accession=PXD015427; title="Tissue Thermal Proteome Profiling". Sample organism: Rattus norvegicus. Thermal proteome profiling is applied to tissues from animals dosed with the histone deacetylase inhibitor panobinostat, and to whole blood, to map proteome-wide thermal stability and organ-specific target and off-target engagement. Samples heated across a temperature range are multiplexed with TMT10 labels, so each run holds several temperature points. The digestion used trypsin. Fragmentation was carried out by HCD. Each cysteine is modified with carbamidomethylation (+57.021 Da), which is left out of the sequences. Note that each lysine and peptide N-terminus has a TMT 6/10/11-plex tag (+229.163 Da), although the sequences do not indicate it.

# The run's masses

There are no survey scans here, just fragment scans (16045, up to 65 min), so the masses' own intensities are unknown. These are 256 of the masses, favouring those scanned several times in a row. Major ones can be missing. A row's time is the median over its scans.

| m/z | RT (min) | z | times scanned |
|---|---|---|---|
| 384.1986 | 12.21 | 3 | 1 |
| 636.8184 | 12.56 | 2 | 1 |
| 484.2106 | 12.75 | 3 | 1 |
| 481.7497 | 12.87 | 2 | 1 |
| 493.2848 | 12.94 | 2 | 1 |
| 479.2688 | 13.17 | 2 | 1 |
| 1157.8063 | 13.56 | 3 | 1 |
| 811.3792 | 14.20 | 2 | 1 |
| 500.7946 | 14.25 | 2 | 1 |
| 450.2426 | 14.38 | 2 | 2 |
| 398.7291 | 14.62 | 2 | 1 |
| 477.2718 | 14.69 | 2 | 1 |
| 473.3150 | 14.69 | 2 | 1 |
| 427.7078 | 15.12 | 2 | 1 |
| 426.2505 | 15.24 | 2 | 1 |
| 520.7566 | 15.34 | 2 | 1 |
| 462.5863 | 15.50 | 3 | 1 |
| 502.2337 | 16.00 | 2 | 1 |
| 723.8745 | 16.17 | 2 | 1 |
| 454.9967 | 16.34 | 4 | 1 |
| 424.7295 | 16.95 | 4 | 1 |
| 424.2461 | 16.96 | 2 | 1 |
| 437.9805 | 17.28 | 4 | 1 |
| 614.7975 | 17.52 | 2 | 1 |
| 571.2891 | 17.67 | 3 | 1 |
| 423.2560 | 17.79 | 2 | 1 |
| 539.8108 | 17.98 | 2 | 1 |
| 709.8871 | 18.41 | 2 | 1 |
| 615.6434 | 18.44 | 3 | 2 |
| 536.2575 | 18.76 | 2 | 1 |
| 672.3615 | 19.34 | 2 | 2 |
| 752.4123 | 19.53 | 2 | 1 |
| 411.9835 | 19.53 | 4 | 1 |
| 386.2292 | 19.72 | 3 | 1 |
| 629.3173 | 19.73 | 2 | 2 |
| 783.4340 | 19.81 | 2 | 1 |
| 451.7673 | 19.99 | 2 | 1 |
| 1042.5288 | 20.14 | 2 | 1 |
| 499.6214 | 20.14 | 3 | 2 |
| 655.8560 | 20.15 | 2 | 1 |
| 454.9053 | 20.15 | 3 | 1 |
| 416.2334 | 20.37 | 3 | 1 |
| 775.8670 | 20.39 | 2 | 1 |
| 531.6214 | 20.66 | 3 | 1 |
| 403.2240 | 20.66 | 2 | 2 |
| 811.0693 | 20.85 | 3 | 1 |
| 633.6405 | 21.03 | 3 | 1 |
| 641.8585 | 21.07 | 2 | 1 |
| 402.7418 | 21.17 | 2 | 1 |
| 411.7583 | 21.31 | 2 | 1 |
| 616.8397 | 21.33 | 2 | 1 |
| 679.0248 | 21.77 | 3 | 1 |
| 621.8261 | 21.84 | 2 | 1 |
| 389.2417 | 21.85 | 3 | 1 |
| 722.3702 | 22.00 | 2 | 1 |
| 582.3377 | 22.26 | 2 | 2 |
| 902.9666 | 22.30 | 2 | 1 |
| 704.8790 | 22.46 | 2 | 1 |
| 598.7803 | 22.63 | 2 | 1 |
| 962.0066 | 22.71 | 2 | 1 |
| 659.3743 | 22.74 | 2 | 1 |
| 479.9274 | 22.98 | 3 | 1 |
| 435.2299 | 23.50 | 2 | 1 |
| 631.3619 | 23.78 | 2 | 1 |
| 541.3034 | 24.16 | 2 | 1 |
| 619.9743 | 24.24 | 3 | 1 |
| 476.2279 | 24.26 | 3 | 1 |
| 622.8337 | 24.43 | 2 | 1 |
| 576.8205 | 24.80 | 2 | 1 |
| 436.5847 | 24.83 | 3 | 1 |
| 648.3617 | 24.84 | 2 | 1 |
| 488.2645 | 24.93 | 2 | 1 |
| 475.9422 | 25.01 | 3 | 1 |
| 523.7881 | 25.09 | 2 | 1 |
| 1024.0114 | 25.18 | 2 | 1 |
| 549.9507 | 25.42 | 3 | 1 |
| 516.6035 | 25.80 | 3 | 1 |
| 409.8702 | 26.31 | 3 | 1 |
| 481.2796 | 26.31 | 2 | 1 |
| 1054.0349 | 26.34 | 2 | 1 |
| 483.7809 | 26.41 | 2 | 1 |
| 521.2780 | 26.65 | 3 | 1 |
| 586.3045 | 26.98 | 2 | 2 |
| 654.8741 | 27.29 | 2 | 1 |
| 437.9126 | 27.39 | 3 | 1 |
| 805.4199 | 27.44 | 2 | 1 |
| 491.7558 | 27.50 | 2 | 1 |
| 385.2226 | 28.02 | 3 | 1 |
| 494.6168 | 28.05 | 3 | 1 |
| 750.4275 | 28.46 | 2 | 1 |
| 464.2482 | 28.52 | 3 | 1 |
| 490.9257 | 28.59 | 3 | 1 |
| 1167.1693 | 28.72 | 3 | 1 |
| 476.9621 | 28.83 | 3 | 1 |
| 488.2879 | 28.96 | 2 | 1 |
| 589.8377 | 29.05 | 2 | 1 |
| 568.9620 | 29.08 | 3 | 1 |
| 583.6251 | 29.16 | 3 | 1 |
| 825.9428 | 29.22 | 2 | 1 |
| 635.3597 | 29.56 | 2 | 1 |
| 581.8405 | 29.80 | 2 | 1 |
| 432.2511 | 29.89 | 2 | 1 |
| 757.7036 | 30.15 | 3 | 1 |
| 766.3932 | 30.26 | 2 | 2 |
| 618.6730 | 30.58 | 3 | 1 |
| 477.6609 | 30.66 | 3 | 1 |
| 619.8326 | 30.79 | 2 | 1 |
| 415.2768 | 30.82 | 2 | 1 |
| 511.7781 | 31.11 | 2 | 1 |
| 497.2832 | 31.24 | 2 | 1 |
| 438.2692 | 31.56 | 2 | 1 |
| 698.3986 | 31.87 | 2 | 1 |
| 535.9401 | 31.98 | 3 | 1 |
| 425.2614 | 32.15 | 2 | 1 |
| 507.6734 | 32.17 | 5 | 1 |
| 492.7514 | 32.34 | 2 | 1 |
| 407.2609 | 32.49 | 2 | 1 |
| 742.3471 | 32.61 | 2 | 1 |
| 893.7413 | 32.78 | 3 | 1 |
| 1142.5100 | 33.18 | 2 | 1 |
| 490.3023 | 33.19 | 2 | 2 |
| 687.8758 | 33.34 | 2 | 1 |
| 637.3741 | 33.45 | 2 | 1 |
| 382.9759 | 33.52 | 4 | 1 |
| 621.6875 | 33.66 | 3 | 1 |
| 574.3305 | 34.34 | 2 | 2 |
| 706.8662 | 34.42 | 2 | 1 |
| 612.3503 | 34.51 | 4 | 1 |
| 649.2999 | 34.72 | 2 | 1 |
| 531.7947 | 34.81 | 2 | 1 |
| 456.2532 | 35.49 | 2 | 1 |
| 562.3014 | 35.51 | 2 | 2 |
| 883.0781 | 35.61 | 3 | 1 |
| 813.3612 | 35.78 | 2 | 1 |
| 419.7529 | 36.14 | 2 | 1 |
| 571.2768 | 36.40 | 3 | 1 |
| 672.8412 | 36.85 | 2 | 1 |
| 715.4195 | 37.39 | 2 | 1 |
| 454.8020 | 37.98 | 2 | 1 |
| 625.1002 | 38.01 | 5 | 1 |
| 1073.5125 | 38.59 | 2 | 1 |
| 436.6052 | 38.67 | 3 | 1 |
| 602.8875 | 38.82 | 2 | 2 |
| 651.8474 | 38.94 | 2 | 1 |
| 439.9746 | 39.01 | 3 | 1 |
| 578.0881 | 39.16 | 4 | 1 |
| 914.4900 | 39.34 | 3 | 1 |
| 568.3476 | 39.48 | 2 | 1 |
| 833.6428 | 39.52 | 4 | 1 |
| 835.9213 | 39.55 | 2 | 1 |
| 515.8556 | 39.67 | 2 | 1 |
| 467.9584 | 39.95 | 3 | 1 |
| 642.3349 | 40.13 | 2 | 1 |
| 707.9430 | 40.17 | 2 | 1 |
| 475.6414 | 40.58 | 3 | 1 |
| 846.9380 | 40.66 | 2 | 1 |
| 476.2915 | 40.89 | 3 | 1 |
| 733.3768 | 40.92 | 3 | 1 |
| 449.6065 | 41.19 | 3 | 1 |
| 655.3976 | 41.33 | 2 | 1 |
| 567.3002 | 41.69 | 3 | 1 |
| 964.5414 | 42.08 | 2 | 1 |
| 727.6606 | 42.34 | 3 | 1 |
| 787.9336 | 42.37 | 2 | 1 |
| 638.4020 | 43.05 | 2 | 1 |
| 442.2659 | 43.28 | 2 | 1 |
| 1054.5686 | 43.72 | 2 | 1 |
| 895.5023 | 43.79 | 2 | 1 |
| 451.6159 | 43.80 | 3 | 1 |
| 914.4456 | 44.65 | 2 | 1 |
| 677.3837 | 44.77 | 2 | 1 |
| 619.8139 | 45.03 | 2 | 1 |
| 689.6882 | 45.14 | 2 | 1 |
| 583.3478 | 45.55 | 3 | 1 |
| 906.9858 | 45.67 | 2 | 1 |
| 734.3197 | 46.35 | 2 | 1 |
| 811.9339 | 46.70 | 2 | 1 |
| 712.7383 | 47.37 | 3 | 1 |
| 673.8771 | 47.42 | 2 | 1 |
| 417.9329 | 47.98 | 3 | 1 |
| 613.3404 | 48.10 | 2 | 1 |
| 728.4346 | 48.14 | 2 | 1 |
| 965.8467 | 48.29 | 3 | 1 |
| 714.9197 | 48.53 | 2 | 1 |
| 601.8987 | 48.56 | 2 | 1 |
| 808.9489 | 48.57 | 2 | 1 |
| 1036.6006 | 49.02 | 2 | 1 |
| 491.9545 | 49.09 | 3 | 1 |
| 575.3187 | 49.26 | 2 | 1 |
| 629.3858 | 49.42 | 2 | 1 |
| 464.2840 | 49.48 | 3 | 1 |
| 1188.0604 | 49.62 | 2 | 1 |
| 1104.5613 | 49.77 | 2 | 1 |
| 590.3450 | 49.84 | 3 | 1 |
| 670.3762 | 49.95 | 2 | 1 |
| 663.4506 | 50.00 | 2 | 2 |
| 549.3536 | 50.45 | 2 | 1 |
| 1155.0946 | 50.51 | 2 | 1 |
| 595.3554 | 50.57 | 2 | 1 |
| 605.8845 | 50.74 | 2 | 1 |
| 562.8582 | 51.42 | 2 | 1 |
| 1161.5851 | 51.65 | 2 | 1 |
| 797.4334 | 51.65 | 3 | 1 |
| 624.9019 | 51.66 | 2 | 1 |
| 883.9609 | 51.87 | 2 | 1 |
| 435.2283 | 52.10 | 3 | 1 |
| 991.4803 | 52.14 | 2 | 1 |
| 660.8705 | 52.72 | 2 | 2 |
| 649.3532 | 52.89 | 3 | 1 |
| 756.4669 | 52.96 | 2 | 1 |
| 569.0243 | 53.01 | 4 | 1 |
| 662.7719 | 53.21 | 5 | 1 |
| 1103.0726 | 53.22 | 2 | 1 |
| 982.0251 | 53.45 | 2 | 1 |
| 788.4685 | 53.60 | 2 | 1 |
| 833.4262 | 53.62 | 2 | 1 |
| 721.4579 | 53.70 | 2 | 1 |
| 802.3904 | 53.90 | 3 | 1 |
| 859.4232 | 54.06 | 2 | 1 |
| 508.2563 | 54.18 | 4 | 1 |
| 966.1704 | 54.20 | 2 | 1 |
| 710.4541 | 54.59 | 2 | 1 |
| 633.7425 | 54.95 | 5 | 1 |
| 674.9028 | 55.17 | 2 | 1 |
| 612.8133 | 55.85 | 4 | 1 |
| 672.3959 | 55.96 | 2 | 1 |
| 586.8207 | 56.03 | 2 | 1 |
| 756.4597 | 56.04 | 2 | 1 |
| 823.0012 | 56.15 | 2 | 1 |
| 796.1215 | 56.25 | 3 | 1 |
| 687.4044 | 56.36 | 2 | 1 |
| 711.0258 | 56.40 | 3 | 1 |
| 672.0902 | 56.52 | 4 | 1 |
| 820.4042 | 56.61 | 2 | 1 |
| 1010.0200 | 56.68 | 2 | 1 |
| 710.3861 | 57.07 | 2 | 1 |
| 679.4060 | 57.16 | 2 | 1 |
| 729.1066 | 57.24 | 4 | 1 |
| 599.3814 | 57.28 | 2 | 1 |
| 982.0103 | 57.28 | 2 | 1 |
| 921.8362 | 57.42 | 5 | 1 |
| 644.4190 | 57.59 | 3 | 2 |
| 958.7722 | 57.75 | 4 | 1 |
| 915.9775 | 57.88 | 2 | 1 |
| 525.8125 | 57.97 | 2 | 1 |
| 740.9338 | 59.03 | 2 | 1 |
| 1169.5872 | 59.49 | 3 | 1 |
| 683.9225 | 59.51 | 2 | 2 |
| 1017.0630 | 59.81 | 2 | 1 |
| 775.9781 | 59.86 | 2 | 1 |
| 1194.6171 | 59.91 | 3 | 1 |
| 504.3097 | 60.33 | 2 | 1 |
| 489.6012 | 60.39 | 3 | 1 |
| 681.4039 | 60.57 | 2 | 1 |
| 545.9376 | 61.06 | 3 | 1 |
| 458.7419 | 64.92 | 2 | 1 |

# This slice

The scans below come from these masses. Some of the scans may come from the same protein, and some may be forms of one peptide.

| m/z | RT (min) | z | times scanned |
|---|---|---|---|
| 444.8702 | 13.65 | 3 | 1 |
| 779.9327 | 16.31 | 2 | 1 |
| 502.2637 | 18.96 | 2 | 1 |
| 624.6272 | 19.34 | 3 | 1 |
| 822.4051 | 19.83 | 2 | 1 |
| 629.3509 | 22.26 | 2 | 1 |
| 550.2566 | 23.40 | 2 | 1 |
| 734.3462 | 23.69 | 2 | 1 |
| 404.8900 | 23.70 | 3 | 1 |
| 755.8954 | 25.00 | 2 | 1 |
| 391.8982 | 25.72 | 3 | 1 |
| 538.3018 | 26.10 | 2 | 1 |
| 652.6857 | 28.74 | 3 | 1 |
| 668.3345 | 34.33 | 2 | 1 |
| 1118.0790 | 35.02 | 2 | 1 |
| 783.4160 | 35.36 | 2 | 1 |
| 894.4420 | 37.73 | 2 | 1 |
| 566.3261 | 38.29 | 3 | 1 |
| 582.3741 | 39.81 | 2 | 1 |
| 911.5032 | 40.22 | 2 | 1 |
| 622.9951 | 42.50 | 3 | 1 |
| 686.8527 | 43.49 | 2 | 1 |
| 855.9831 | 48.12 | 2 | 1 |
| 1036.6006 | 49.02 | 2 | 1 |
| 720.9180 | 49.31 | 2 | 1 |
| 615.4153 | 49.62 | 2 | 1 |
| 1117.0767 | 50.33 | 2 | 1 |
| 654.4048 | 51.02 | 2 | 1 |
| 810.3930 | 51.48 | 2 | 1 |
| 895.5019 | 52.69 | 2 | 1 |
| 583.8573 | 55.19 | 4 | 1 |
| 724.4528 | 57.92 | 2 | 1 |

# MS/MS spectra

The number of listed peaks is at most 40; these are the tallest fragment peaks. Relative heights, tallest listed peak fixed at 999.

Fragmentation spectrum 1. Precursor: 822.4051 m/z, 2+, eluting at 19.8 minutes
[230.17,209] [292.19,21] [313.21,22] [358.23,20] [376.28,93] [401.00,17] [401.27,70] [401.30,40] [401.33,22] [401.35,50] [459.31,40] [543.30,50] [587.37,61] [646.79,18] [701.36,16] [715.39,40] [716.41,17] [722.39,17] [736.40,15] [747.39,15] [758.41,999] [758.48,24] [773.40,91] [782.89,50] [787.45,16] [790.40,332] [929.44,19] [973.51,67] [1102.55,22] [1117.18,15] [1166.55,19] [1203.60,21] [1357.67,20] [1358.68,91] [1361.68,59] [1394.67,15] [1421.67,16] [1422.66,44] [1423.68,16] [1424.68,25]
Interpreted peaks:
376.28: y1 +K
1166.55: y9
459.31: y2-CH4SO
587.37: y4-CH4SO
716.41: y5-CH4SO
1102.55: y9-CH4SO
543.30: b3-CH4SO
929.44: b7-CH4SO
790.40: prec-CH4SO 2+
230.17: cleaved tag
Plausible peptides:
  M(ox)TEGEAEGAM(ox)K (prob. 60%)
Source protein: Optineurin (Optn, Q8R5M4), if the peptide is right

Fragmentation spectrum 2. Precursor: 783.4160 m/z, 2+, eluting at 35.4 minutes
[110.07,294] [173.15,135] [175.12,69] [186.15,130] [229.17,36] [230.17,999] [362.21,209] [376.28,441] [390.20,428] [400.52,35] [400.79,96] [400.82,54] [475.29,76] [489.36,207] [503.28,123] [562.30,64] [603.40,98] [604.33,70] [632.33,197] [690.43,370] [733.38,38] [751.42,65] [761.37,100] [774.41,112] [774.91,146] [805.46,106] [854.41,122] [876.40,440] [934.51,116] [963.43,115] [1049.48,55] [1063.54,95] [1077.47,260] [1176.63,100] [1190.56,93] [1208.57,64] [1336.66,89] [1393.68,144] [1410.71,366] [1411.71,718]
Interpreted peaks:
376.28: y1 +K
489.36: y2 +L
603.40: y3 +N
690.43: y4 +S
805.46: y5 +D
934.51: y6 +E
1063.54: y7 +E
1176.63: y8 +L
390.20: b1 +C
503.28: b2 +L
632.33: b3 +E
761.37: b4 +E
876.40: b5 +D
963.43: b6 +S
1077.47: b7 +N
1190.56: b8 +L
362.21: a1
475.29: a2
604.33: a3
733.38: a4
1049.48: a7
774.41: prec-H2O 2+
774.91: prec-NH3 2+
230.17: cleaved tag
Plausible peptides:
  CLEEDSNLK (prob. 99%)
Source protein: Ring finger protein 213 (Rnf213, A0A8I6AKP6)

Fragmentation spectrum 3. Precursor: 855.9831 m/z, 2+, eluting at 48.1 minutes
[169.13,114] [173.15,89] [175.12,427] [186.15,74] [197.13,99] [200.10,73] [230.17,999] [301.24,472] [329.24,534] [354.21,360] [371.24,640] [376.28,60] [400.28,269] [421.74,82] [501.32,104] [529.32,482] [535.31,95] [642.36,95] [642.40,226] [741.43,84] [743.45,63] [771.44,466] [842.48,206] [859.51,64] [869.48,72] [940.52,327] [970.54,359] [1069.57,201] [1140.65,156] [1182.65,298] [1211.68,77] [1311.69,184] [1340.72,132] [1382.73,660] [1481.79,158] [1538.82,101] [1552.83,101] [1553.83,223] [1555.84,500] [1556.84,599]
Interpreted peaks:
175.12: y1 +R
371.24: y3 +PV
642.36: y6 +AAE
741.43: y7 +V
869.48: y8 +Q
940.52: y9 +A
1069.57: y10 +E
1182.65: y11 +L
1311.69: y12 +E
1382.73: y13 +A
329.24: b1 +V
400.28: b2 +A
529.32: b3 +E
642.40: b4 +L
771.44: b5 +E
842.48: b6 +A
970.54: b7 +Q
1140.65: b9 +VA
1211.68: b10 +A
1340.72: b11 +E
354.21: y3-NH3
301.24: a1
501.32: a3
743.45: a5
169.13: int PV-CO
197.13: int PV
200.10: int AQ
230.17: cleaved tag
Plausible peptides:
  VAELEAQVAAEPVR (prob. 99%)
Source protein: Homer protein homolog 3 (Homer3, Q9Z2X5)

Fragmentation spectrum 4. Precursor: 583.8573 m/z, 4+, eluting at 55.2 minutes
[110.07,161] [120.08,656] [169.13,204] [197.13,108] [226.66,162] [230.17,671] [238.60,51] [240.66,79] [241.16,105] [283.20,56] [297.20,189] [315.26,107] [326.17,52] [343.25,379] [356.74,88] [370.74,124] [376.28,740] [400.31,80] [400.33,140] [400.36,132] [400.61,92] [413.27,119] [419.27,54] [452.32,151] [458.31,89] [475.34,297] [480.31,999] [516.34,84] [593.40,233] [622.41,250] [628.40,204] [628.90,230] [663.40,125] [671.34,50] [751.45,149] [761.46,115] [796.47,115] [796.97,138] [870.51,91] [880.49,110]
Interpreted peaks:
376.28: y1 +K
475.34: y2 +V
622.41: y3 +F
751.45: y4 +E
880.49: y5 +E
796.47: y10 2+
343.25: b1 +L
480.31: b2 +H
240.66: b2 2+
593.40: b3 +I
297.20: b3 2+
370.74: b4 2+ +F
628.40: b7 2+ +ASK
419.27: b7 3+
315.26: a1
452.32: a2
169.13: int PV-CO
197.13: int PV
326.17: int PVE
516.34: int ASK
663.40: int FASK
110.07: imm(H)
120.08: imm(F)
230.17: cleaved tag
628.90: b7 2+ iso1
796.97: y10 2+ iso1
Plausible peptides:
  LHIFASKPVEEFVK picked at isotope +1 (prob. 99%)
Source protein: Integrin subunit alpha L (Itgal, F1LP44)

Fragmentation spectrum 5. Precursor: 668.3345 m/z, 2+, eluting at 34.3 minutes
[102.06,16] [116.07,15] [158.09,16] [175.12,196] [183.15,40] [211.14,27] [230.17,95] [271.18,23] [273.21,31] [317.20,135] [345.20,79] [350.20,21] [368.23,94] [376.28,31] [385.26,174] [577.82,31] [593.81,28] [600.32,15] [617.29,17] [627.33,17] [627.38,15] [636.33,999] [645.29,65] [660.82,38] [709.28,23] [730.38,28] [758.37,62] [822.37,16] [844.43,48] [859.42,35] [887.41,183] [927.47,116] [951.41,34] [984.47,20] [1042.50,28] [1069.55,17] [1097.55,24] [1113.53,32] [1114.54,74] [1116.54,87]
Interpreted peaks:
175.12: y1 +R
385.26: y3 +PL
627.38: y5 +LE
844.43: y7 +GC
345.20: b1 +D
709.28: b4 +M(ox)GC
822.37: b5 +L
951.41: b6 +E
158.09: y1-NH3
271.18: y2-NH3
368.23: y3-NH3
927.47: y8-CH4SO
645.29: b4-CH4SO
758.37: b5-CH4SO
887.41: b6-CH4SO
984.47: b7-CH4SO
1097.55: b8-CH4SO
317.20: a1
636.33: prec-CH4SO 2+
102.06: imm(E)
230.17: cleaved tag
Plausible peptides:
  DM(ox)GCLEPLR (prob. 99%)
Source protein: Integrin subunit alpha L (Itgal, F1LP44)

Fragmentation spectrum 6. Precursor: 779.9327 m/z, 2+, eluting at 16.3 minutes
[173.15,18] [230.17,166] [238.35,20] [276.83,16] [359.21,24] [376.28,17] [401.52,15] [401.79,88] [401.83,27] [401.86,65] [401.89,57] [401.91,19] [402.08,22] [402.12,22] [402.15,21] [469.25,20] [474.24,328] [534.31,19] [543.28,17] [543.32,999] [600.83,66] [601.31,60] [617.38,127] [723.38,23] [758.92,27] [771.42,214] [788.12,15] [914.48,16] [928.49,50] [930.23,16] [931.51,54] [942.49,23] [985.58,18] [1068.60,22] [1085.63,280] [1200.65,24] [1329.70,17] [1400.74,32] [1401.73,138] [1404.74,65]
Interpreted peaks:
376.28: y1 +K
617.38: y4 +PSG
1085.63: y8
543.32: y8 2+
1200.65: y9 +D
600.83: y9 2+
359.21: b1 +E
474.24: b2 +D
942.49: b6
1068.60: y8-NH3
534.31: y8-H2O 2+
914.48: a6
771.42: prec-NH3 2+
469.25: int PQSR
230.17: cleaved tag
Plausible peptides:
  EDPQSRPSGK (prob. 55%)
Source protein: Leucine-rich repeat flightless-interacting protein 1 (Lrrfip1, Q66HF9), if the peptide is right

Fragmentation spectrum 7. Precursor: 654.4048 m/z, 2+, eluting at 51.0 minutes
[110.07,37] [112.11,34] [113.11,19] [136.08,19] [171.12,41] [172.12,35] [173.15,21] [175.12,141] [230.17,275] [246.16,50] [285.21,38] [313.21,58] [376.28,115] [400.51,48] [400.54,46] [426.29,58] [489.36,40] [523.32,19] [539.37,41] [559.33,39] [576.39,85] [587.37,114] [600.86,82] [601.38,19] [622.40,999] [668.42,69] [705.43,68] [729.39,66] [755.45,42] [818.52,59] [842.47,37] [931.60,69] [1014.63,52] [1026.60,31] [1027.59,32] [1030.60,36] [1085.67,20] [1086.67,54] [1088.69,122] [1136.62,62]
Interpreted peaks:
376.28: y1 +K
489.36: y2 +L
576.39: y3 +S
705.43: y4 +E
818.52: y5 +L
931.60: y6 +L
426.29: b2-CH4SO
539.37: b3-CH4SO
668.42: b4-CH4SO
755.45: b5-CH4SO
622.40: prec-CH4SO 2+
230.17: cleaved tag
Plausible peptides:
  M(ox)LLESLK (prob. 90%)
Source protein: F-box only protein 30 (Fbxo30, Q5XI67)

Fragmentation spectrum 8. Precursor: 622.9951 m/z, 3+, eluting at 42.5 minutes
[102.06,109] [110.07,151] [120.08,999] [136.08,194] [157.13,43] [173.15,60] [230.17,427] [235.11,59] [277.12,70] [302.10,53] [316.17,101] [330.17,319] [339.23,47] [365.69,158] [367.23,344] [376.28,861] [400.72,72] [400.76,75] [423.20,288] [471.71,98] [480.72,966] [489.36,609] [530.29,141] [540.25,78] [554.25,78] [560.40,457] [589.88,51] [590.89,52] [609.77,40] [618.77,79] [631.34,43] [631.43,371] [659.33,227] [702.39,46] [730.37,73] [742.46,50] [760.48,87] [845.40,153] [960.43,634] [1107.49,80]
Interpreted peaks:
376.28: y1 +K
489.36: y2 +I
560.40: y3 +A
631.43: y4 +A
760.48: y5 +E
367.23: b1 +H
530.29: b2 +Y
659.33: b3 +E
330.17: b3 2+
730.37: b4 +A
365.69: b4 2+
845.40: b5 +D
423.20: b5 2+
960.43: b6 +D
480.72: b6 2+
1107.49: b7 +F
554.25: b7 2+
618.77: b8 2+ +E
742.46: y5-H2O
471.71: b6-H2O 2+
609.77: b8-H2O 2+
339.23: a1
631.34: a3
277.12: int FE
302.10: int ADD
102.06: imm(E)
110.07: imm(H)
120.08: imm(F)
136.08: imm(Y)
230.17: cleaved tag
Plausible peptides:
  HYEADDFEAAIK (prob. 99%)
Source protein: Prolyl 3-hydroxylase 2 (P3h2, Q4KLM6)

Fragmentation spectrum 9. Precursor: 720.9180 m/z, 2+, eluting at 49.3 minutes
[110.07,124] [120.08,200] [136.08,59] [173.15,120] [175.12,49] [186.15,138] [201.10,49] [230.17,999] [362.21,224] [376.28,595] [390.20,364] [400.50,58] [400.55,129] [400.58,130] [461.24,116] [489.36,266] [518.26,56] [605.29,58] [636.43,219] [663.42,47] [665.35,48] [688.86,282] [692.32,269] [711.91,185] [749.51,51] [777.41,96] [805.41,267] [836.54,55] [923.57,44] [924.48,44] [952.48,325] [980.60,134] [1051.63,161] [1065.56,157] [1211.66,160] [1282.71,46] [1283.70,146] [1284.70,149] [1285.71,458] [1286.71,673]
Interpreted peaks:
376.28: y1 +K
489.36: y2 +L
636.43: y3 +F
749.51: y4 +L
836.54: y5 +S
923.57: y6 +S
980.60: y7 +G
1051.63: y8 +A
390.20: b1 +C
461.24: b2 +A
518.26: b3 +G
605.29: b4 +S
692.32: b5 +S
805.41: b6 +L
952.48: b7 +F
1065.56: b8 +L
362.21: a1
777.41: a6
924.48: a7
711.91: prec-H2O 2+
120.08: imm(F)
230.17: cleaved tag
Plausible peptides:
  CAGSSLFLK (prob. 99%)
Source protein: ATP-binding cassette, subfamily A (ABC1), member 8a (Abca8a, D3ZCF8)

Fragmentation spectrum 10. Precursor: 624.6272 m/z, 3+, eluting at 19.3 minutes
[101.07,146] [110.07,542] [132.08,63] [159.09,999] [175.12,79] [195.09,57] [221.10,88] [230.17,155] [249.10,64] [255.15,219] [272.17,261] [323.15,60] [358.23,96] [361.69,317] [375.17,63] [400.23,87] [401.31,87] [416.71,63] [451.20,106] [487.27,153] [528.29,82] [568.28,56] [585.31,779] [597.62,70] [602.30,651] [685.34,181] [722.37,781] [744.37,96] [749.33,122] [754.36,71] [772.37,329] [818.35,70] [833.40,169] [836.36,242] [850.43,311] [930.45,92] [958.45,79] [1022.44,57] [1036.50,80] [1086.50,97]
Interpreted peaks:
175.12: y1 +R
272.17: y2 +P
400.23: y3 +Q
528.29: y4 +Q
585.31: y5 +G
722.37: y6 +H
361.69: y6 2+
850.43: y7 +Q
1036.50: y8 +W
358.23: b2 +GA
487.27: b3 +E
602.30: b4 +D
749.33: b5 +M(ox)
836.36: b6 +S
1022.44: b7 +W
255.15: y2-NH3
568.28: y5-NH3
833.40: y7-NH3
685.34: b5-CH4SO
772.37: b6-CH4SO
818.35: b6-H2O
958.45: b7-CH4SO
1086.50: b8-CH4SO
195.09: int HG
323.15: int QHG
451.20: int QHGQ
101.07: imm(Q)
110.07: imm(H)
159.09: imm(W)
230.17: cleaved tag
Plausible peptides:
  GAEDM(ox)SWQHGQQPR (prob. 99%)
Source protein: Optineurin (Optn, Q8R5M4)

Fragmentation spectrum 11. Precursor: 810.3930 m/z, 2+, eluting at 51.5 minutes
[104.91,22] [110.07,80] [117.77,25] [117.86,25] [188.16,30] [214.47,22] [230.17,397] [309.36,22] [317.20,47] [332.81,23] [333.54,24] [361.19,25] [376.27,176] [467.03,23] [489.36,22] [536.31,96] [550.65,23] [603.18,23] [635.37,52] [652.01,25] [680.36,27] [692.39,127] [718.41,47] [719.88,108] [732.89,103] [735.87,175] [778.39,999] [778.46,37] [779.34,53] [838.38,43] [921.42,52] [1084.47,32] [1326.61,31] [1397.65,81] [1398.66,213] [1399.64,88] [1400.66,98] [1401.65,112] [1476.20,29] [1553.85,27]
Interpreted peaks: no assignments
Plausible peptides: no confident match

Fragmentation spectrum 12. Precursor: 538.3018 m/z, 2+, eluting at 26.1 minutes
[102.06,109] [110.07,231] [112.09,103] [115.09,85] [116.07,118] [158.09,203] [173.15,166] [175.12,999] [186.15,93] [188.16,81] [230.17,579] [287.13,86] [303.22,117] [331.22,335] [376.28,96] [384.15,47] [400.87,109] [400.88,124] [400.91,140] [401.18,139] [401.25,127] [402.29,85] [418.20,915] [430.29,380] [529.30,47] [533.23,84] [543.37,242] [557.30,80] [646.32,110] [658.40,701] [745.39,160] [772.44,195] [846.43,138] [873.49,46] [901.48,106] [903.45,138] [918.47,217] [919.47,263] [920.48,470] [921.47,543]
Interpreted peaks:
175.12: y1 +R
418.20: y3 +NE
533.23: y4 +D
646.32: y5 +L
745.39: y6 +V
331.22: b1 +T
430.29: b2 +V
543.37: b3 +L
658.40: b4 +D
772.44: b5 +N
901.48: b6 +E
158.09: y1-NH3
287.13: y2-NH3
401.18: y3-NH3
303.22: a1
402.29: a2
873.49: a6
529.30: prec-H2O 2+
102.06: imm(E)
112.09: imm(R-NH3)
230.17: cleaved tag
Plausible peptides:
  TVLDNER (prob. 99%)
Source protein: ATP-binding cassette, subfamily A (ABC1), member 8a (Abca8a, D3ZCF8)

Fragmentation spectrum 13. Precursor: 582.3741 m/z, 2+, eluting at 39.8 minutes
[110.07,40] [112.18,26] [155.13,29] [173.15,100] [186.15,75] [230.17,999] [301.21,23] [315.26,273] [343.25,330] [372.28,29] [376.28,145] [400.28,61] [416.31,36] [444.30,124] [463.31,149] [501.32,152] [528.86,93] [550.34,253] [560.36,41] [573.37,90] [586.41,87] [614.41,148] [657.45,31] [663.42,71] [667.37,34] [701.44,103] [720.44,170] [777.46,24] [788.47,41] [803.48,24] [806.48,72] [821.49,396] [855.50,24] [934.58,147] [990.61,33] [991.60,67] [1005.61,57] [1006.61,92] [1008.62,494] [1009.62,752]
Interpreted peaks:
376.28: y1 +K
463.31: y2 +S
550.34: y3 +S
663.42: y4 +L
720.44: y5 +G
821.49: y6 +T
343.25: b1 +L
444.30: b2 +T
501.32: b3 +G
614.41: b4 +L
701.44: b5 +S
788.47: b6 +S
803.48: y6-H2O
315.26: a1
416.31: a2
586.41: a4
573.37: prec-H2O 2+
230.17: cleaved tag
Plausible peptides:
  LTGLSSK (prob. 99%)
Source protein: Tyrosine-protein phosphatase non-receptor type 2 (Ptpn2, P35233)

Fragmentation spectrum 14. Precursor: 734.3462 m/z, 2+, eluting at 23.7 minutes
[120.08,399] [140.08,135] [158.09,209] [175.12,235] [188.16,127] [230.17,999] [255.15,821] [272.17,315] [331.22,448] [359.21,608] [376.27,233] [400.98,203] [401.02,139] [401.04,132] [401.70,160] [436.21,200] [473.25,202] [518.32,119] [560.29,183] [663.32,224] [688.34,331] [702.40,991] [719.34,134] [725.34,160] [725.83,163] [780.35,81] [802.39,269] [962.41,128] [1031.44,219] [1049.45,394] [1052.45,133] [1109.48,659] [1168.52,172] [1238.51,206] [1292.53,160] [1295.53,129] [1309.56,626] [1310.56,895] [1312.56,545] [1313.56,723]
Interpreted peaks:
175.12: y1 +R
272.17: y2 +P
780.35: y6
1052.45: y9 +GSQ
1109.48: y10 +G
359.21: b1 +E
473.25: b3 +GG
560.29: b4 +S
688.34: b5 +Q
802.39: b6 +N
962.41: b7 +C
1049.45: b8 +S
158.09: y1-NH3
255.15: y2-NH3
1031.44: b8-H2O
331.22: a1
725.34: prec-H2O 2+
725.83: prec-NH3 2+
120.08: imm(F)
230.17: cleaved tag
Plausible peptides:
  EGGSQNCSFPR (prob. 99%)
Source protein: Coilin (Coil, A0ABK0LLE4)

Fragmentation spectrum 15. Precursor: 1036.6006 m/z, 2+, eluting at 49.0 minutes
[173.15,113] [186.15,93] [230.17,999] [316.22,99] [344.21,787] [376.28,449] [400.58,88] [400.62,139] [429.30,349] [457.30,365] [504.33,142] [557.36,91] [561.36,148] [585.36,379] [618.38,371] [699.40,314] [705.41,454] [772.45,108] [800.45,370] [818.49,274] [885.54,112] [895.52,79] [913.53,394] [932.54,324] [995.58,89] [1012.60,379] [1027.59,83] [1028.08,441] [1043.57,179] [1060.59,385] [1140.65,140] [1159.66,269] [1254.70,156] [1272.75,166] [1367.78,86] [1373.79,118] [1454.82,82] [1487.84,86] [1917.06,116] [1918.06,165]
Interpreted peaks:
376.28: y1 +K
504.33: y2 +Q
561.36: y3 +G
618.38: y4 +G
705.41: y5 +S
818.49: y6 +L
932.54: y7 +N
1060.59: y8 +Q
1159.66: y9 +V
1272.75: y10 +L
1373.79: y11 +T
1487.84: y12 +N
344.21: b1 +N
457.30: b2 +I
585.36: b3 +Q
699.40: b4 +N
800.45: b5 +T
913.53: b6 +L
1012.60: b7 +V
1140.65: b8 +Q
1254.70: b9 +N
1367.78: b10 +L
1454.82: b11 +S
1043.57: y8-NH3
895.52: b6-H2O
995.58: b7-NH3
316.22: a1
429.30: a2
557.36: a3
772.45: a5
885.54: a6
1027.59: prec-H2O 2+
1028.08: prec-NH3 2+
230.17: cleaved tag
Plausible peptides:
  NIQNTLVQNLSGGQK (prob. 99%)
Source protein: ATP-binding cassette, subfamily A (ABC1), member 8a (Abca8a, D3ZCF8)

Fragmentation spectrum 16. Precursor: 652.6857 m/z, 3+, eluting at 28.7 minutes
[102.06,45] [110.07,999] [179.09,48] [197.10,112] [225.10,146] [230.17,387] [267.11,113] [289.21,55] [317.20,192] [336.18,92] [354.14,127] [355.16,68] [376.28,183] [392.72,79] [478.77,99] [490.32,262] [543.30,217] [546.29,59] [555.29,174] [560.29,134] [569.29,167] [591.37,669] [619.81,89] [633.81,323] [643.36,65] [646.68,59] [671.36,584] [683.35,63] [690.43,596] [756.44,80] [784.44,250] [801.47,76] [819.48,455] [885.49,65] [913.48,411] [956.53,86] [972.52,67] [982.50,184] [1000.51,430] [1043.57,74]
Interpreted peaks:
376.28: y1 +K
490.32: y2 +N
591.37: y3 +T
690.43: y4 +V
819.48: y5 +E
956.53: y6 +H
478.77: y6 2+
1043.57: y7 +S
317.20: b1 +S
543.30: b3 +PE
671.36: b4 +Q
784.44: b5 +I
913.48: b6 +E
1000.51: b7 +S
569.29: b8 2+ +H
633.81: b9 2+ +E
683.35: b10 2+ +V
801.47: y5-H2O
982.50: b7-H2O
560.29: b8-H2O 2+
289.21: a1
643.36: a4
756.44: a5
885.49: a6
972.52: a7
646.68: prec-H2O 3+
197.10: int SH-CO
225.10: int SH
267.11: int HE
354.14: int ESH
355.16: int PEQ
102.06: imm(E)
110.07: imm(H)
230.17: cleaved tag
Plausible peptides:
  SPEQIESHEVTNK (prob. 99%)
Source protein: Leucine-rich repeat flightless-interacting protein 1 (Lrrfip1, Q66HF9)

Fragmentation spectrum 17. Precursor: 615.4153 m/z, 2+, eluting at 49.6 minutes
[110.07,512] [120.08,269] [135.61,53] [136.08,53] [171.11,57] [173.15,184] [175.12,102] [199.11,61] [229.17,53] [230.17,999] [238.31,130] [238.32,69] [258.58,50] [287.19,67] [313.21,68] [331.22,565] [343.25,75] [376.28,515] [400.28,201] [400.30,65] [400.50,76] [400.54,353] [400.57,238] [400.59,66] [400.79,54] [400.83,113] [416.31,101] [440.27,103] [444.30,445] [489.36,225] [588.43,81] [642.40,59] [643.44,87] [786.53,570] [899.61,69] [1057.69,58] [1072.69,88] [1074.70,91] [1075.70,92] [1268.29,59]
Interpreted peaks:
376.28: y1 +K
489.36: y2 +L
588.43: y3 +V
786.53: y5 +PT
899.61: y6 +L
331.22: b1 +T
444.30: b2 +L
642.40: b4 +PT
416.31: a2
230.17: cleaved tag
Plausible peptides:
  TLPTVLK (prob. 75%)
Source protein: Pyrethroid hydrolase Ces2a (Ces2a, Q8K3R0), if the peptide is right

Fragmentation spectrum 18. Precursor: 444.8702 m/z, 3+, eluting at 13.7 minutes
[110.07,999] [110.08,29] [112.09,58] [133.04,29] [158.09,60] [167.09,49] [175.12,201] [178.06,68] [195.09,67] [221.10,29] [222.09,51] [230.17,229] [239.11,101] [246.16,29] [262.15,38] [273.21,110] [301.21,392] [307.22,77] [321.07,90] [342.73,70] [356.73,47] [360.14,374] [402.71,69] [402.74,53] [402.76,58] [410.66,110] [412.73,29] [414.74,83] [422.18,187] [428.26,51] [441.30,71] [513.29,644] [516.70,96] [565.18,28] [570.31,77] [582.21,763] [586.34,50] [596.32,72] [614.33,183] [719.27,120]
Interpreted peaks:
175.12: y1 +R
262.15: y2 +S
422.18: y3 +C
582.21: y4 +C
719.27: y5 +H
360.14: y5 2+
410.66: y6 2+ +T
516.70: y8 2+ +PD
301.21: b1 +A
513.29: b3 +PD
614.33: b4 +T
158.09: y1-NH3
565.18: y4-NH3
596.32: b4-H2O
273.21: a1
586.34: a4
221.10: int TH-H2O
239.11: int TH
321.07: int CC
110.07: imm(H)
112.09: imm(R-NH3)
133.04: imm(C(cam))
230.17: cleaved tag
Plausible peptides:
  APDTHCCSR (prob. 99%)
Source protein: Sodium-independent sulfate anion transporter (Slc26a11, F1M067)

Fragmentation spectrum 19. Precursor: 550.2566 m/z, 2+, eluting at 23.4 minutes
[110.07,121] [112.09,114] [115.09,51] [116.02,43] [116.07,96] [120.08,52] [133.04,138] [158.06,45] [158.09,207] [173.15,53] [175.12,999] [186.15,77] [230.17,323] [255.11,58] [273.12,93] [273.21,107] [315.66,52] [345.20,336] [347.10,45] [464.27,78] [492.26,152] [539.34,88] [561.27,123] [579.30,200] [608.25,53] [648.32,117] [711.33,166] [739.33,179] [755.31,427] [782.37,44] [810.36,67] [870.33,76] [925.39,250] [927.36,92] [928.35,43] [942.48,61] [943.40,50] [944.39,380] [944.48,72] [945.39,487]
Interpreted peaks:
175.12: y1 +R
608.25: y5
755.31: y6 +F
345.20: b1 +D
492.26: b2 +F
579.30: b3 +S
739.33: b4 +C
810.36: b5 +A
925.39: b6 +D
158.09: y1-NH3
273.12: y2-NH3
464.27: a2
711.33: a4
782.37: a5
347.10: int CAD
112.09: imm(R-NH3)
120.08: imm(F)
133.04: imm(C(cam))
230.17: cleaved tag
Plausible peptides:
  DFSCADR (prob. 99%)
Source protein: Bifunctional polynucleotide phosphatase/kinase (Pnkp, Q6AXV0)

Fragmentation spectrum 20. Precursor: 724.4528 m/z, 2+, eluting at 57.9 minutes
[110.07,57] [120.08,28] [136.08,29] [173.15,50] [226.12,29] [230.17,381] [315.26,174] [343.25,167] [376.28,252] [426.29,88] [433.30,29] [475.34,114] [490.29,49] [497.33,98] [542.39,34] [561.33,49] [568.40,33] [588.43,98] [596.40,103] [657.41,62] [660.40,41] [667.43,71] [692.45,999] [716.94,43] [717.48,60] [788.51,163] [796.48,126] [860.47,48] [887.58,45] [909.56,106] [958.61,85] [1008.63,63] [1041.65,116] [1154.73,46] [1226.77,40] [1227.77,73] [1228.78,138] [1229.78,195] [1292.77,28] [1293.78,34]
Interpreted peaks:
376.28: y1 +K
475.34: y2 +V
588.43: y3 +L
717.48: y4 +E
788.51: y5 +A
887.58: y6 +V
958.61: y7 +A
343.25: b1 +L
490.29: b2 +M(ox)
561.33: b3 +A
660.40: b4 +V
860.47: b6 +AE
1041.65: y8-CH4SO
426.29: b2-CH4SO
497.33: b3-CH4SO
596.40: b4-CH4SO
667.43: b5-CH4SO
796.48: b6-CH4SO
909.56: b7-CH4SO
1008.63: b8-CH4SO
315.26: a1
692.45: prec-CH4SO 2+
230.17: cleaved tag
Plausible peptides:
  LM(ox)AVAELVK (prob. 99%)
Source protein: CWF19-like protein 1 (Cwf19l1, A6JHE9)

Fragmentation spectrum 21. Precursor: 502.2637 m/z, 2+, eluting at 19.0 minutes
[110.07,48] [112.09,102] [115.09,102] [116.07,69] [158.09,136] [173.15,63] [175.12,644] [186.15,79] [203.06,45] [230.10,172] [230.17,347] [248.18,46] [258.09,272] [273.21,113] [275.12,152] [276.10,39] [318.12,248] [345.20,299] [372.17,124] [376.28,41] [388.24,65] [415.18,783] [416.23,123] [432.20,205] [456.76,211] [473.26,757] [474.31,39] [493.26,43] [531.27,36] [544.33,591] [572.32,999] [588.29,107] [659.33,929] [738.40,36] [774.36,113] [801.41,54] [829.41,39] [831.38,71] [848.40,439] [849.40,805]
Interpreted peaks:
175.12: y1 +R
432.20: y3 +PC
531.27: y4 +V
588.29: y5 +G
659.33: y6 +A
345.20: b1 +D
416.23: b2 +A
473.26: b3 +G
572.32: b4 +V
829.41: b6 +PC
158.09: y1-NH3
318.12: y2-NH3
415.18: y3-NH3
388.24: a2
544.33: a4
801.41: a6
493.26: prec-H2O 2+
230.10: int PC-CO
258.09: int PC
112.09: imm(R-NH3)
230.17: cleaved tag
Plausible peptides:
  DAGVPCR (prob. 99%)
Source protein: Bifunctional polynucleotide phosphatase/kinase (Pnkp, Q6AXV0)

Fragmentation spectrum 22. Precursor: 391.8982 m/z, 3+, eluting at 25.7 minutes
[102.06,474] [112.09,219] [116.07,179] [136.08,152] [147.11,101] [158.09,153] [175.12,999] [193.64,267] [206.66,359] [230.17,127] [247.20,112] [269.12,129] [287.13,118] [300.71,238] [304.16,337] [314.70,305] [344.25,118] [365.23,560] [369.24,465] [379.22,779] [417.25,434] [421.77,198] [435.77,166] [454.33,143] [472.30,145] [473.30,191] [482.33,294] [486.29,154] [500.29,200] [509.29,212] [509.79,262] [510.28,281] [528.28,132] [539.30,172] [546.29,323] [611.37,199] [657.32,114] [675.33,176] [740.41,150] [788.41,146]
Interpreted peaks:
175.12: y1 +R
304.16: y2 +E
417.25: y3 +I
546.29: y4 +E
675.33: y5 +E
788.41: y6 +L
193.64: b1 2+ +R
314.70: b3 2+ +LE
379.22: b4 2+ +E
435.77: b5 2+ +I
500.29: b6 2+ +E
158.09: y1-NH3
287.13: y2-NH3
528.28: y4-H2O
657.32: y5-H2O
482.33: b2-NH3
611.37: b3-NH3
740.41: b4-NH3
102.06: imm(E)
112.09: imm(R-NH3)
230.17: cleaved tag
Plausible peptides:
  RLEEIER (prob. 45%)
  RLEELER (prob. 25%)
  RIEELER (prob. 15%)
  RIEEIER (prob. 15%)
These differ only by I and L, which have the same mass.
Source protein: non-specific serine/threonine protein kinase (Map4k4, A0A0G2K7W4)

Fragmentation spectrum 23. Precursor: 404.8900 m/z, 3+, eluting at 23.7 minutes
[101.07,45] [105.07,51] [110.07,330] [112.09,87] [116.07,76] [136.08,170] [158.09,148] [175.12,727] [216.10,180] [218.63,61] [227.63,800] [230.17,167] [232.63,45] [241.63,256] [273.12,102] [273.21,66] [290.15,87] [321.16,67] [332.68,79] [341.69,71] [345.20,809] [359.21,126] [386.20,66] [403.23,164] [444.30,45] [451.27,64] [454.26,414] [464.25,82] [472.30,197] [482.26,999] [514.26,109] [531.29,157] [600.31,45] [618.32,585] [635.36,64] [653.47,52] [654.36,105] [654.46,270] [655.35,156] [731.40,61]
Interpreted peaks:
175.12: y1 +R
290.15: y2 +D
403.23: y3 +L
531.29: y4 +Q
618.32: y5 +S
731.40: y6 +L
345.20: b1 +D
482.26: b2 +H
241.63: b2 2+
341.69: b4 2+ +LS
158.09: y1-NH3
273.12: y2-NH3
386.20: y3-NH3
514.26: y4-NH3
600.31: y5-H2O
464.25: b2-H2O
232.63: b2-H2O 2+
332.68: b4-H2O 2+
454.26: a2
216.10: int SQ
101.07: imm(Q)
110.07: imm(H)
112.09: imm(R-NH3)
230.17: cleaved tag
Plausible peptides:
  DHLSQLDR (prob. 99%)
Source protein: Ring finger protein 213 (Rnf213, A0A8I6AKP6)

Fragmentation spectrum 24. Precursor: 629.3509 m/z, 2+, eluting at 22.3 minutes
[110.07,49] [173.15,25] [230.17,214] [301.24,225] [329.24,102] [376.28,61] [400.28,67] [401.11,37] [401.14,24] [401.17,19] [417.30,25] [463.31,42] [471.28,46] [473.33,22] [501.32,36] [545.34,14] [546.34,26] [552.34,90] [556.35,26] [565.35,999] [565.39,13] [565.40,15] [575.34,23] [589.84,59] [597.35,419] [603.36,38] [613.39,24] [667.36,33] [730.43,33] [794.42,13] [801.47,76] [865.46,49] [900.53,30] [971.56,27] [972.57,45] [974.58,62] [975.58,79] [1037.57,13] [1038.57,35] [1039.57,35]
Interpreted peaks:
376.28: y1 +K
463.31: y2 +S
329.24: b1 +V
400.28: b2 +A
501.32: b3 +T
546.34: y3-CH4SO
794.42: y5-CH4SO
865.46: y6-CH4SO
301.24: a1
473.33: a3
597.35: prec-CH4SO 2+
230.17: cleaved tag
Plausible peptides:
  VATM(ox)M(ox)SK (prob. 98%)
Source protein: F-box only protein 30 (Fbxo30, Q5XI67)

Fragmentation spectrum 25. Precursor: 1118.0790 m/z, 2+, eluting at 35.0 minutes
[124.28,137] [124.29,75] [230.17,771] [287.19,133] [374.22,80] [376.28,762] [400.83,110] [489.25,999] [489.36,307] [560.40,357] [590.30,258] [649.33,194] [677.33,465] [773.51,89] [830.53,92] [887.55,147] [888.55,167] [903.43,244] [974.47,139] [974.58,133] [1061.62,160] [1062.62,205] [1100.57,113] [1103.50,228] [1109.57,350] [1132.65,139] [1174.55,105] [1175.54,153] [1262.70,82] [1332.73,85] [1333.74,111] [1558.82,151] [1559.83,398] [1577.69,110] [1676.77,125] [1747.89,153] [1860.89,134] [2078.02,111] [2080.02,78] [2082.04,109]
Interpreted peaks:
376.28: y1 +K
489.36: y2 +L
560.40: y3 +A
773.51: y6 +GGV
830.53: y7 +G
887.55: y8 +G
974.58: y9 +S
1061.62: y10 +S
1132.65: y11 +A
1332.73: y13 +AE
1558.82: y15 +PE
287.19: b1 +G
374.22: b2 +S
489.25: b3 +D
590.30: b4 +T
677.33: b5 +S
903.43: b7 +PE
974.47: b8 +A
1103.50: b9 +E
1174.55: b10 +A
649.33: a5
1109.57: prec-NH3 2+
230.17: cleaved tag
888.55: y8 iso1
1062.62: y10 iso1
1175.54: b10 iso1
1333.74: y13 iso1
Plausible peptides:
  GSDTSPEAEASSGGGGVALK (prob. 99%)
Source protein: Large neutral amino acids transporter small subunit 2 (Slc7a8, Q9WVR6)

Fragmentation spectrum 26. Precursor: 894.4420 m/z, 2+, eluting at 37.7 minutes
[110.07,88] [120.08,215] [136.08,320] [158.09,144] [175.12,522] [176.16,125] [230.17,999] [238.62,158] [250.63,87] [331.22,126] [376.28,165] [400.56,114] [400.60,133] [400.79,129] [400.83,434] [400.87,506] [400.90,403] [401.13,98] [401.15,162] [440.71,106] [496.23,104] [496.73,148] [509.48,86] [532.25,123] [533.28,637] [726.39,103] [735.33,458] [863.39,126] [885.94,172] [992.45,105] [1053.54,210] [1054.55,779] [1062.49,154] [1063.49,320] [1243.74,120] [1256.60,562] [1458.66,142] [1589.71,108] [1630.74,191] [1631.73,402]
Interpreted peaks:
175.12: y1 +R
726.39: y5
1053.54: y8 +QQA
331.22: b1 +T
533.28: b3 +SD
735.33: b5 +SD
863.39: b6 +Q
1062.49: b8 +QA
158.09: y1-NH3
120.08: imm(F)
136.08: imm(Y)
230.17: cleaved tag
Plausible peptides:
  TSDSDQQAYLFQR (prob. 99%)
Source protein: Optineurin (Optn, Q8R5M4)

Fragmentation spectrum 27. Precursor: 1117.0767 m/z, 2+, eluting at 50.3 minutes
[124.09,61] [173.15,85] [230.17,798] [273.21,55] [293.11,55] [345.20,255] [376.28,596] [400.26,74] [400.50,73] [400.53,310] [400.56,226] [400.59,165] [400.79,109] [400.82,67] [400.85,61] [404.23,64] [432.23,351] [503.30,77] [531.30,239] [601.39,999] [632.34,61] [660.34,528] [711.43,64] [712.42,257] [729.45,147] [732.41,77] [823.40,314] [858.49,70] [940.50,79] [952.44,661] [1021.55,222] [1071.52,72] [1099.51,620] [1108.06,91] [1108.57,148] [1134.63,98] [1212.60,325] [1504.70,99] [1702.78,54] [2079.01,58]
Interpreted peaks:
376.28: y1 +K
601.39: y3 +PQ
729.45: y4 +Q
858.49: y5 +E
1021.55: y6 +Y
1134.63: y7 +I
345.20: b1 +D
432.23: b2 +S
531.30: b3 +V
660.34: b4 +E
823.40: b5 +Y
952.44: b6 +E
1099.51: b7 +F
1212.60: b8 +I
1504.70: b10 +YE
711.43: y4-H2O
712.42: y4-NH3
632.34: y8-H2O 2+
404.23: a2
503.30: a3
1071.52: a7
1108.06: prec-H2O 2+
1108.57: prec-NH3 2+
293.11: int EY
230.17: cleaved tag
Plausible peptides:
  DSVEYEFIYEQPQK (prob. 99%)
Source protein: Ring finger protein 213 (Rnf213, A0A8I6AKP6)

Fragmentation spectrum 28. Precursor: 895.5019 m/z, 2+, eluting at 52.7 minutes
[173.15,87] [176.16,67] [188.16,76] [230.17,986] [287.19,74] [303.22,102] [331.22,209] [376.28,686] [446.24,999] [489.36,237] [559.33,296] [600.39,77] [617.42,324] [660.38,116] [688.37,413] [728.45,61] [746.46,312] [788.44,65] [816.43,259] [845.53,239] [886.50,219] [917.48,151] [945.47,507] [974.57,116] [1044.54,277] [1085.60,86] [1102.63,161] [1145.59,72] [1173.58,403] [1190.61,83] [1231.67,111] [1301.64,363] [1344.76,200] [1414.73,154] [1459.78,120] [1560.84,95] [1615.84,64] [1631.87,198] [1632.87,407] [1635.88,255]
Interpreted peaks:
376.28: y1 +K
489.36: y2 +L
617.42: y3 +Q
746.46: y4 +E
845.53: y5 +V
974.57: y6 +E
1102.63: y7 +Q
1231.67: y8 +E
1344.76: y9 +L
1459.78: y10 +D
331.22: b1 +T
446.24: b2 +D
559.33: b3 +L
688.37: b4 +E
816.43: b5 +Q
945.47: b6 +E
1044.54: b7 +V
1173.58: b8 +E
1301.64: b9 +Q
1414.73: b10 +L
600.39: y3-NH3
728.45: y4-H2O
1085.60: y7-NH3
303.22: a1
660.38: a4
788.44: a5
917.48: a6
1145.59: a8
886.50: prec-H2O 2+
230.17: cleaved tag
Plausible peptides:
  TDLEQEVEQLK (prob. 99%)
Source protein: Optineurin (Optn, Q8R5M4)

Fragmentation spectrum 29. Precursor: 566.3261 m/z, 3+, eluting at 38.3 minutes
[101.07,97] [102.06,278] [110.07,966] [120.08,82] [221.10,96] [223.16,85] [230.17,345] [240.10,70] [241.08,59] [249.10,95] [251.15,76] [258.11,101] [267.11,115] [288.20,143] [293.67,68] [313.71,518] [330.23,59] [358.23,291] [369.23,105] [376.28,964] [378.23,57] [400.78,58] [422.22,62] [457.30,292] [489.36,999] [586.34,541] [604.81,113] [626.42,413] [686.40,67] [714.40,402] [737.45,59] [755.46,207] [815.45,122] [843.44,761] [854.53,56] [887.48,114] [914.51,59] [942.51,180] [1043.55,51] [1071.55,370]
Interpreted peaks:
376.28: y1 +K
489.36: y2 +L
626.42: y3 +H
313.71: y3 2+
755.46: y4 +E
378.23: y4 2+
854.53: y5 +V
358.23: b1 +Q
457.30: b2 +V
586.34: b3 +E
714.40: b4 +Q
843.44: b5 +E
942.51: b6 +V
1071.55: b7 +E
604.81: b8 2+ +H
737.45: y4-H2O
369.23: y4-H2O 2+
330.23: a1
686.40: a4
815.45: a5
914.51: a6
1043.55: a7
223.16: int HL-CO
240.10: int EQ-H2O
249.10: int EH-H2O
251.15: int HL
258.11: int EQ
267.11: int EH
101.07: imm(Q)
102.06: imm(E)
110.07: imm(H)
230.17: cleaved tag
Plausible peptides:
  QVEQEVEHLK (prob. 99%)
Source protein: Optineurin (Optn, Q8R5M4)

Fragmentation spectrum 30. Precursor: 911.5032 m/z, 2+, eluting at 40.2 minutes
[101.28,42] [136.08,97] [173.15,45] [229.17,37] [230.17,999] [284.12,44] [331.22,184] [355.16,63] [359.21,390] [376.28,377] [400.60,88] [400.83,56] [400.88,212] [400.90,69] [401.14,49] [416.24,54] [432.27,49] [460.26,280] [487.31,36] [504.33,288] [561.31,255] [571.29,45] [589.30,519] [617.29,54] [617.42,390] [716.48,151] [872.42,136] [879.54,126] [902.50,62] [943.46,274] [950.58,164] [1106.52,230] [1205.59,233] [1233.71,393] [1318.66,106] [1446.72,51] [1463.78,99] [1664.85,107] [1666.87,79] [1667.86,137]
Interpreted peaks:
376.28: y1 +K
504.33: y2 +Q
617.42: y3 +I
716.48: y4 +V
879.54: y5 +Y
950.58: y6 +A
1233.71: y9 +PGE
1463.78: y11 +TE
359.21: b1 +E
460.26: b2 +T
589.30: b3 +E
872.42: b6 +PGE
943.46: b7 +A
1106.52: b8 +Y
1205.59: b9 +V
1318.66: b10 +I
1446.72: b11 +Q
487.31: y2-NH3
571.29: b3-H2O
331.22: a1
432.27: a2
561.31: a3
902.50: prec-H2O 2+
284.12: int EPG
355.16: int PGEA
617.29: int PGEAYV
136.08: imm(Y)
230.17: cleaved tag
Plausible peptides:
  ETEPGEAYVIQK (prob. 99%)
Source protein: Microtubule-associated protein 1B (Map1b, P15205)

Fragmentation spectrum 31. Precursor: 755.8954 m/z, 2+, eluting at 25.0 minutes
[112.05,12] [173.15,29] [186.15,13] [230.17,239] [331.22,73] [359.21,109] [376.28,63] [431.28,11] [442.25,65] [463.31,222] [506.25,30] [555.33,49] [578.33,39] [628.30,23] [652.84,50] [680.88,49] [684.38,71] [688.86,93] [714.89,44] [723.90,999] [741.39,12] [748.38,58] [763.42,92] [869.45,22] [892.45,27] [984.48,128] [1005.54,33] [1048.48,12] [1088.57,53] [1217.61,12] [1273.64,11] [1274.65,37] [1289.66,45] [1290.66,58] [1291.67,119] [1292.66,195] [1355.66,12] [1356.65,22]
Interpreted peaks:
376.28: y1 +K
463.31: y2 +S
578.33: y3 +D
763.42: y5 +GQ
892.45: y6 +E
1005.54: y7 +L
359.21: b1 +E
506.25: b2 +M(ox)
748.38: b4 +LE
1048.48: b7 +GQD
1088.57: y8-CH4SO
442.25: b2-CH4SO
555.33: b3-CH4SO
684.38: b4-CH4SO
741.39: b5-CH4SO
984.48: b7-CH4SO
331.22: a1
723.90: prec-CH4SO 2+
230.17: cleaved tag
Plausible peptides:
  EM(ox)LEGQDSK (prob. 99%)
Source protein: WD repeat-containing protein 37 (Wdr37, A0ABK0LE87)

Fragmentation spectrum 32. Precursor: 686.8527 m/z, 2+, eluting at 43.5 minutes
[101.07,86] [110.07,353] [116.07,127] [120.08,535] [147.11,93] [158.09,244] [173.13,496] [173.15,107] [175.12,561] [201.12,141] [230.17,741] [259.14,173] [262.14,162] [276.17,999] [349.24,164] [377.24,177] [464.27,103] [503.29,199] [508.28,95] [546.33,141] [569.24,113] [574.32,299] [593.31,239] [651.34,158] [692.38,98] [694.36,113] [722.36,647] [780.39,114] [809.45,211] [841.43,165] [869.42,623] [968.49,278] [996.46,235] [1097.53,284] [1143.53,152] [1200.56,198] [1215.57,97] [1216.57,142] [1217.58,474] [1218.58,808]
Interpreted peaks:
175.12: y1 +R
276.17: y2 +T
651.34: y5 +FVE
780.39: y6 +E
996.46: y8 +SE
377.24: b1 +F
464.27: b2 +S
593.31: b3 +E
722.36: b4 +E
869.42: b5 +F
968.49: b6 +V
1097.53: b7 +E
158.09: y1-NH3
259.14: y2-NH3
349.24: a1
694.36: a4
841.43: a5
120.08: imm(F)
230.17: cleaved tag
Plausible peptides:
  FSEEFVETR (prob. 99%)
Source protein: Sorting nexin-30 (Snx30, A0A0G2JUF2)

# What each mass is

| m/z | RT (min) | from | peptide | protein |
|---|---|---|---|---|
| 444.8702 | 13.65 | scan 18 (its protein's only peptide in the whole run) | APDTHCCSR | Slc26a11 (rests on one peptide) |
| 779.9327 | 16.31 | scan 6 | EDPQSRPSGK (uncertain) | Lrrfip1, if the peptide is right |
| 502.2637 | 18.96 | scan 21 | DAGVPCR | Pnkp |
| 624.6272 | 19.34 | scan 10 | GAEDM(ox)SWQHGQQPR | Optn |
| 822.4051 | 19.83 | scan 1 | M(ox)TEGEAEGAM(ox)K (uncertain) | Optn, if the peptide is right |
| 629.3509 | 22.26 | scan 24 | VATM(ox)M(ox)SK | Fbxo30 |
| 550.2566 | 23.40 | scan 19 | DFSCADR | Pnkp |
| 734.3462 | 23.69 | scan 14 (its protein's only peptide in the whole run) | EGGSQNCSFPR | Coil (rests on one peptide) |
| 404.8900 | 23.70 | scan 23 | DHLSQLDR | Rnf213 |
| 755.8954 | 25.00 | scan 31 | EM(ox)LEGQDSK | Wdr37 |
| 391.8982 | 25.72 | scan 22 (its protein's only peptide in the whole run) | RLEEIER (I or L uncertain) | Map4k4 (rests on one peptide) |
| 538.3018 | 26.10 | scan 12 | TVLDNER | Abca8a |
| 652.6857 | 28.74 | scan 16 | SPEQIESHEVTNK | Lrrfip1 |
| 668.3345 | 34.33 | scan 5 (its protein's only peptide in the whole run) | DM(ox)GCLEPLR | Itgal (rests on one peptide) |
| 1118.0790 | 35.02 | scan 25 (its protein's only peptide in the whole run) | GSDTSPEAEASSGGGGVALK | Slc7a8 (rests on one peptide) |
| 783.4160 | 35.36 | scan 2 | CLEEDSNLK | Rnf213 |
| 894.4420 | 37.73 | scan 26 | TSDSDQQAYLFQR | Optn |
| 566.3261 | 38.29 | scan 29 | QVEQEVEHLK | Optn |
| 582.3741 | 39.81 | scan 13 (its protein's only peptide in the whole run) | LTGLSSK | Ptpn2 (rests on one peptide) |
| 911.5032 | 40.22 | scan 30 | ETEPGEAYVIQK | Map1b |
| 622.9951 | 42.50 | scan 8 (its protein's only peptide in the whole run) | HYEADDFEAAIK | P3h2 (rests on one peptide) |
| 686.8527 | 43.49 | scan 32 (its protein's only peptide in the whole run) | FSEEFVETR | Snx30 (rests on one peptide) |
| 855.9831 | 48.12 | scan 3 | VAELEAQVAAEPVR | Homer3 |
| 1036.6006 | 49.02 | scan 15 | NIQNTLVQNLSGGQK | Abca8a |
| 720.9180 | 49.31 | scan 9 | CAGSSLFLK | Abca8a |
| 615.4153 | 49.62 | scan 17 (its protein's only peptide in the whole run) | TLPTVLK (uncertain) | Ces2a, if the peptide is right (rests on one peptide) |
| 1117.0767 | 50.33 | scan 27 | DSVEYEFIYEQPQK | Rnf213 |
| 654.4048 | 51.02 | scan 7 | M(ox)LLESLK | Fbxo30 |
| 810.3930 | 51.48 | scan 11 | no label | - |
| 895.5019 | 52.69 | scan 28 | TDLEQEVEQLK | Optn |
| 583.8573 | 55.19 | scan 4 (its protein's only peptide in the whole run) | LHIFASKPVEEFVK picked at isotope +1 | Itgal (rests on one peptide) |
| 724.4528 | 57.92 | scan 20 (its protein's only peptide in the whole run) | LM(ox)AVAELVK | Cwf19l1 (rests on one peptide) |

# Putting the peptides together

- Scans 2, 23 and 27: 3 peptides of Ring finger protein 213 (Rnf213, A0A8I6AKP6). These scans cover residues 439-452, 3918-3926 and 4275-4282 of its 5158 residues.
- Scans 4 and 5: 2 peptides of Integrin subunit alpha L (Itgal, F1LP44). These scans cover residues 296-309 and 1148-1156 of its 1161 residues.
- Scans 7 and 24: 2 peptides of F-box only protein 30 (Fbxo30, Q5XI67). These scans cover residues 132-145 of its 742 residues.
- Scans 9, 12 and 15: 3 peptides of ATP-binding cassette, subfamily A (ABC1), member 8a (Abca8a, D3ZCF8). These scans cover residues 458-464, 612-626 and 699-707 of its 1624 residues.
- Scans 10, 26, 28 and 29: 4 peptides of Optineurin (Optn, Q8R5M4). These scans cover residues 134-144, 146-155 and 530-556 of its 585 residues. Scan 1 may belong here too.
- Scans 19 and 21: 2 peptides of Bifunctional polynucleotide phosphatase/kinase (Pnkp, Q6AXV0). These scans cover residues 304-310 and 439-445 of its 522 residues.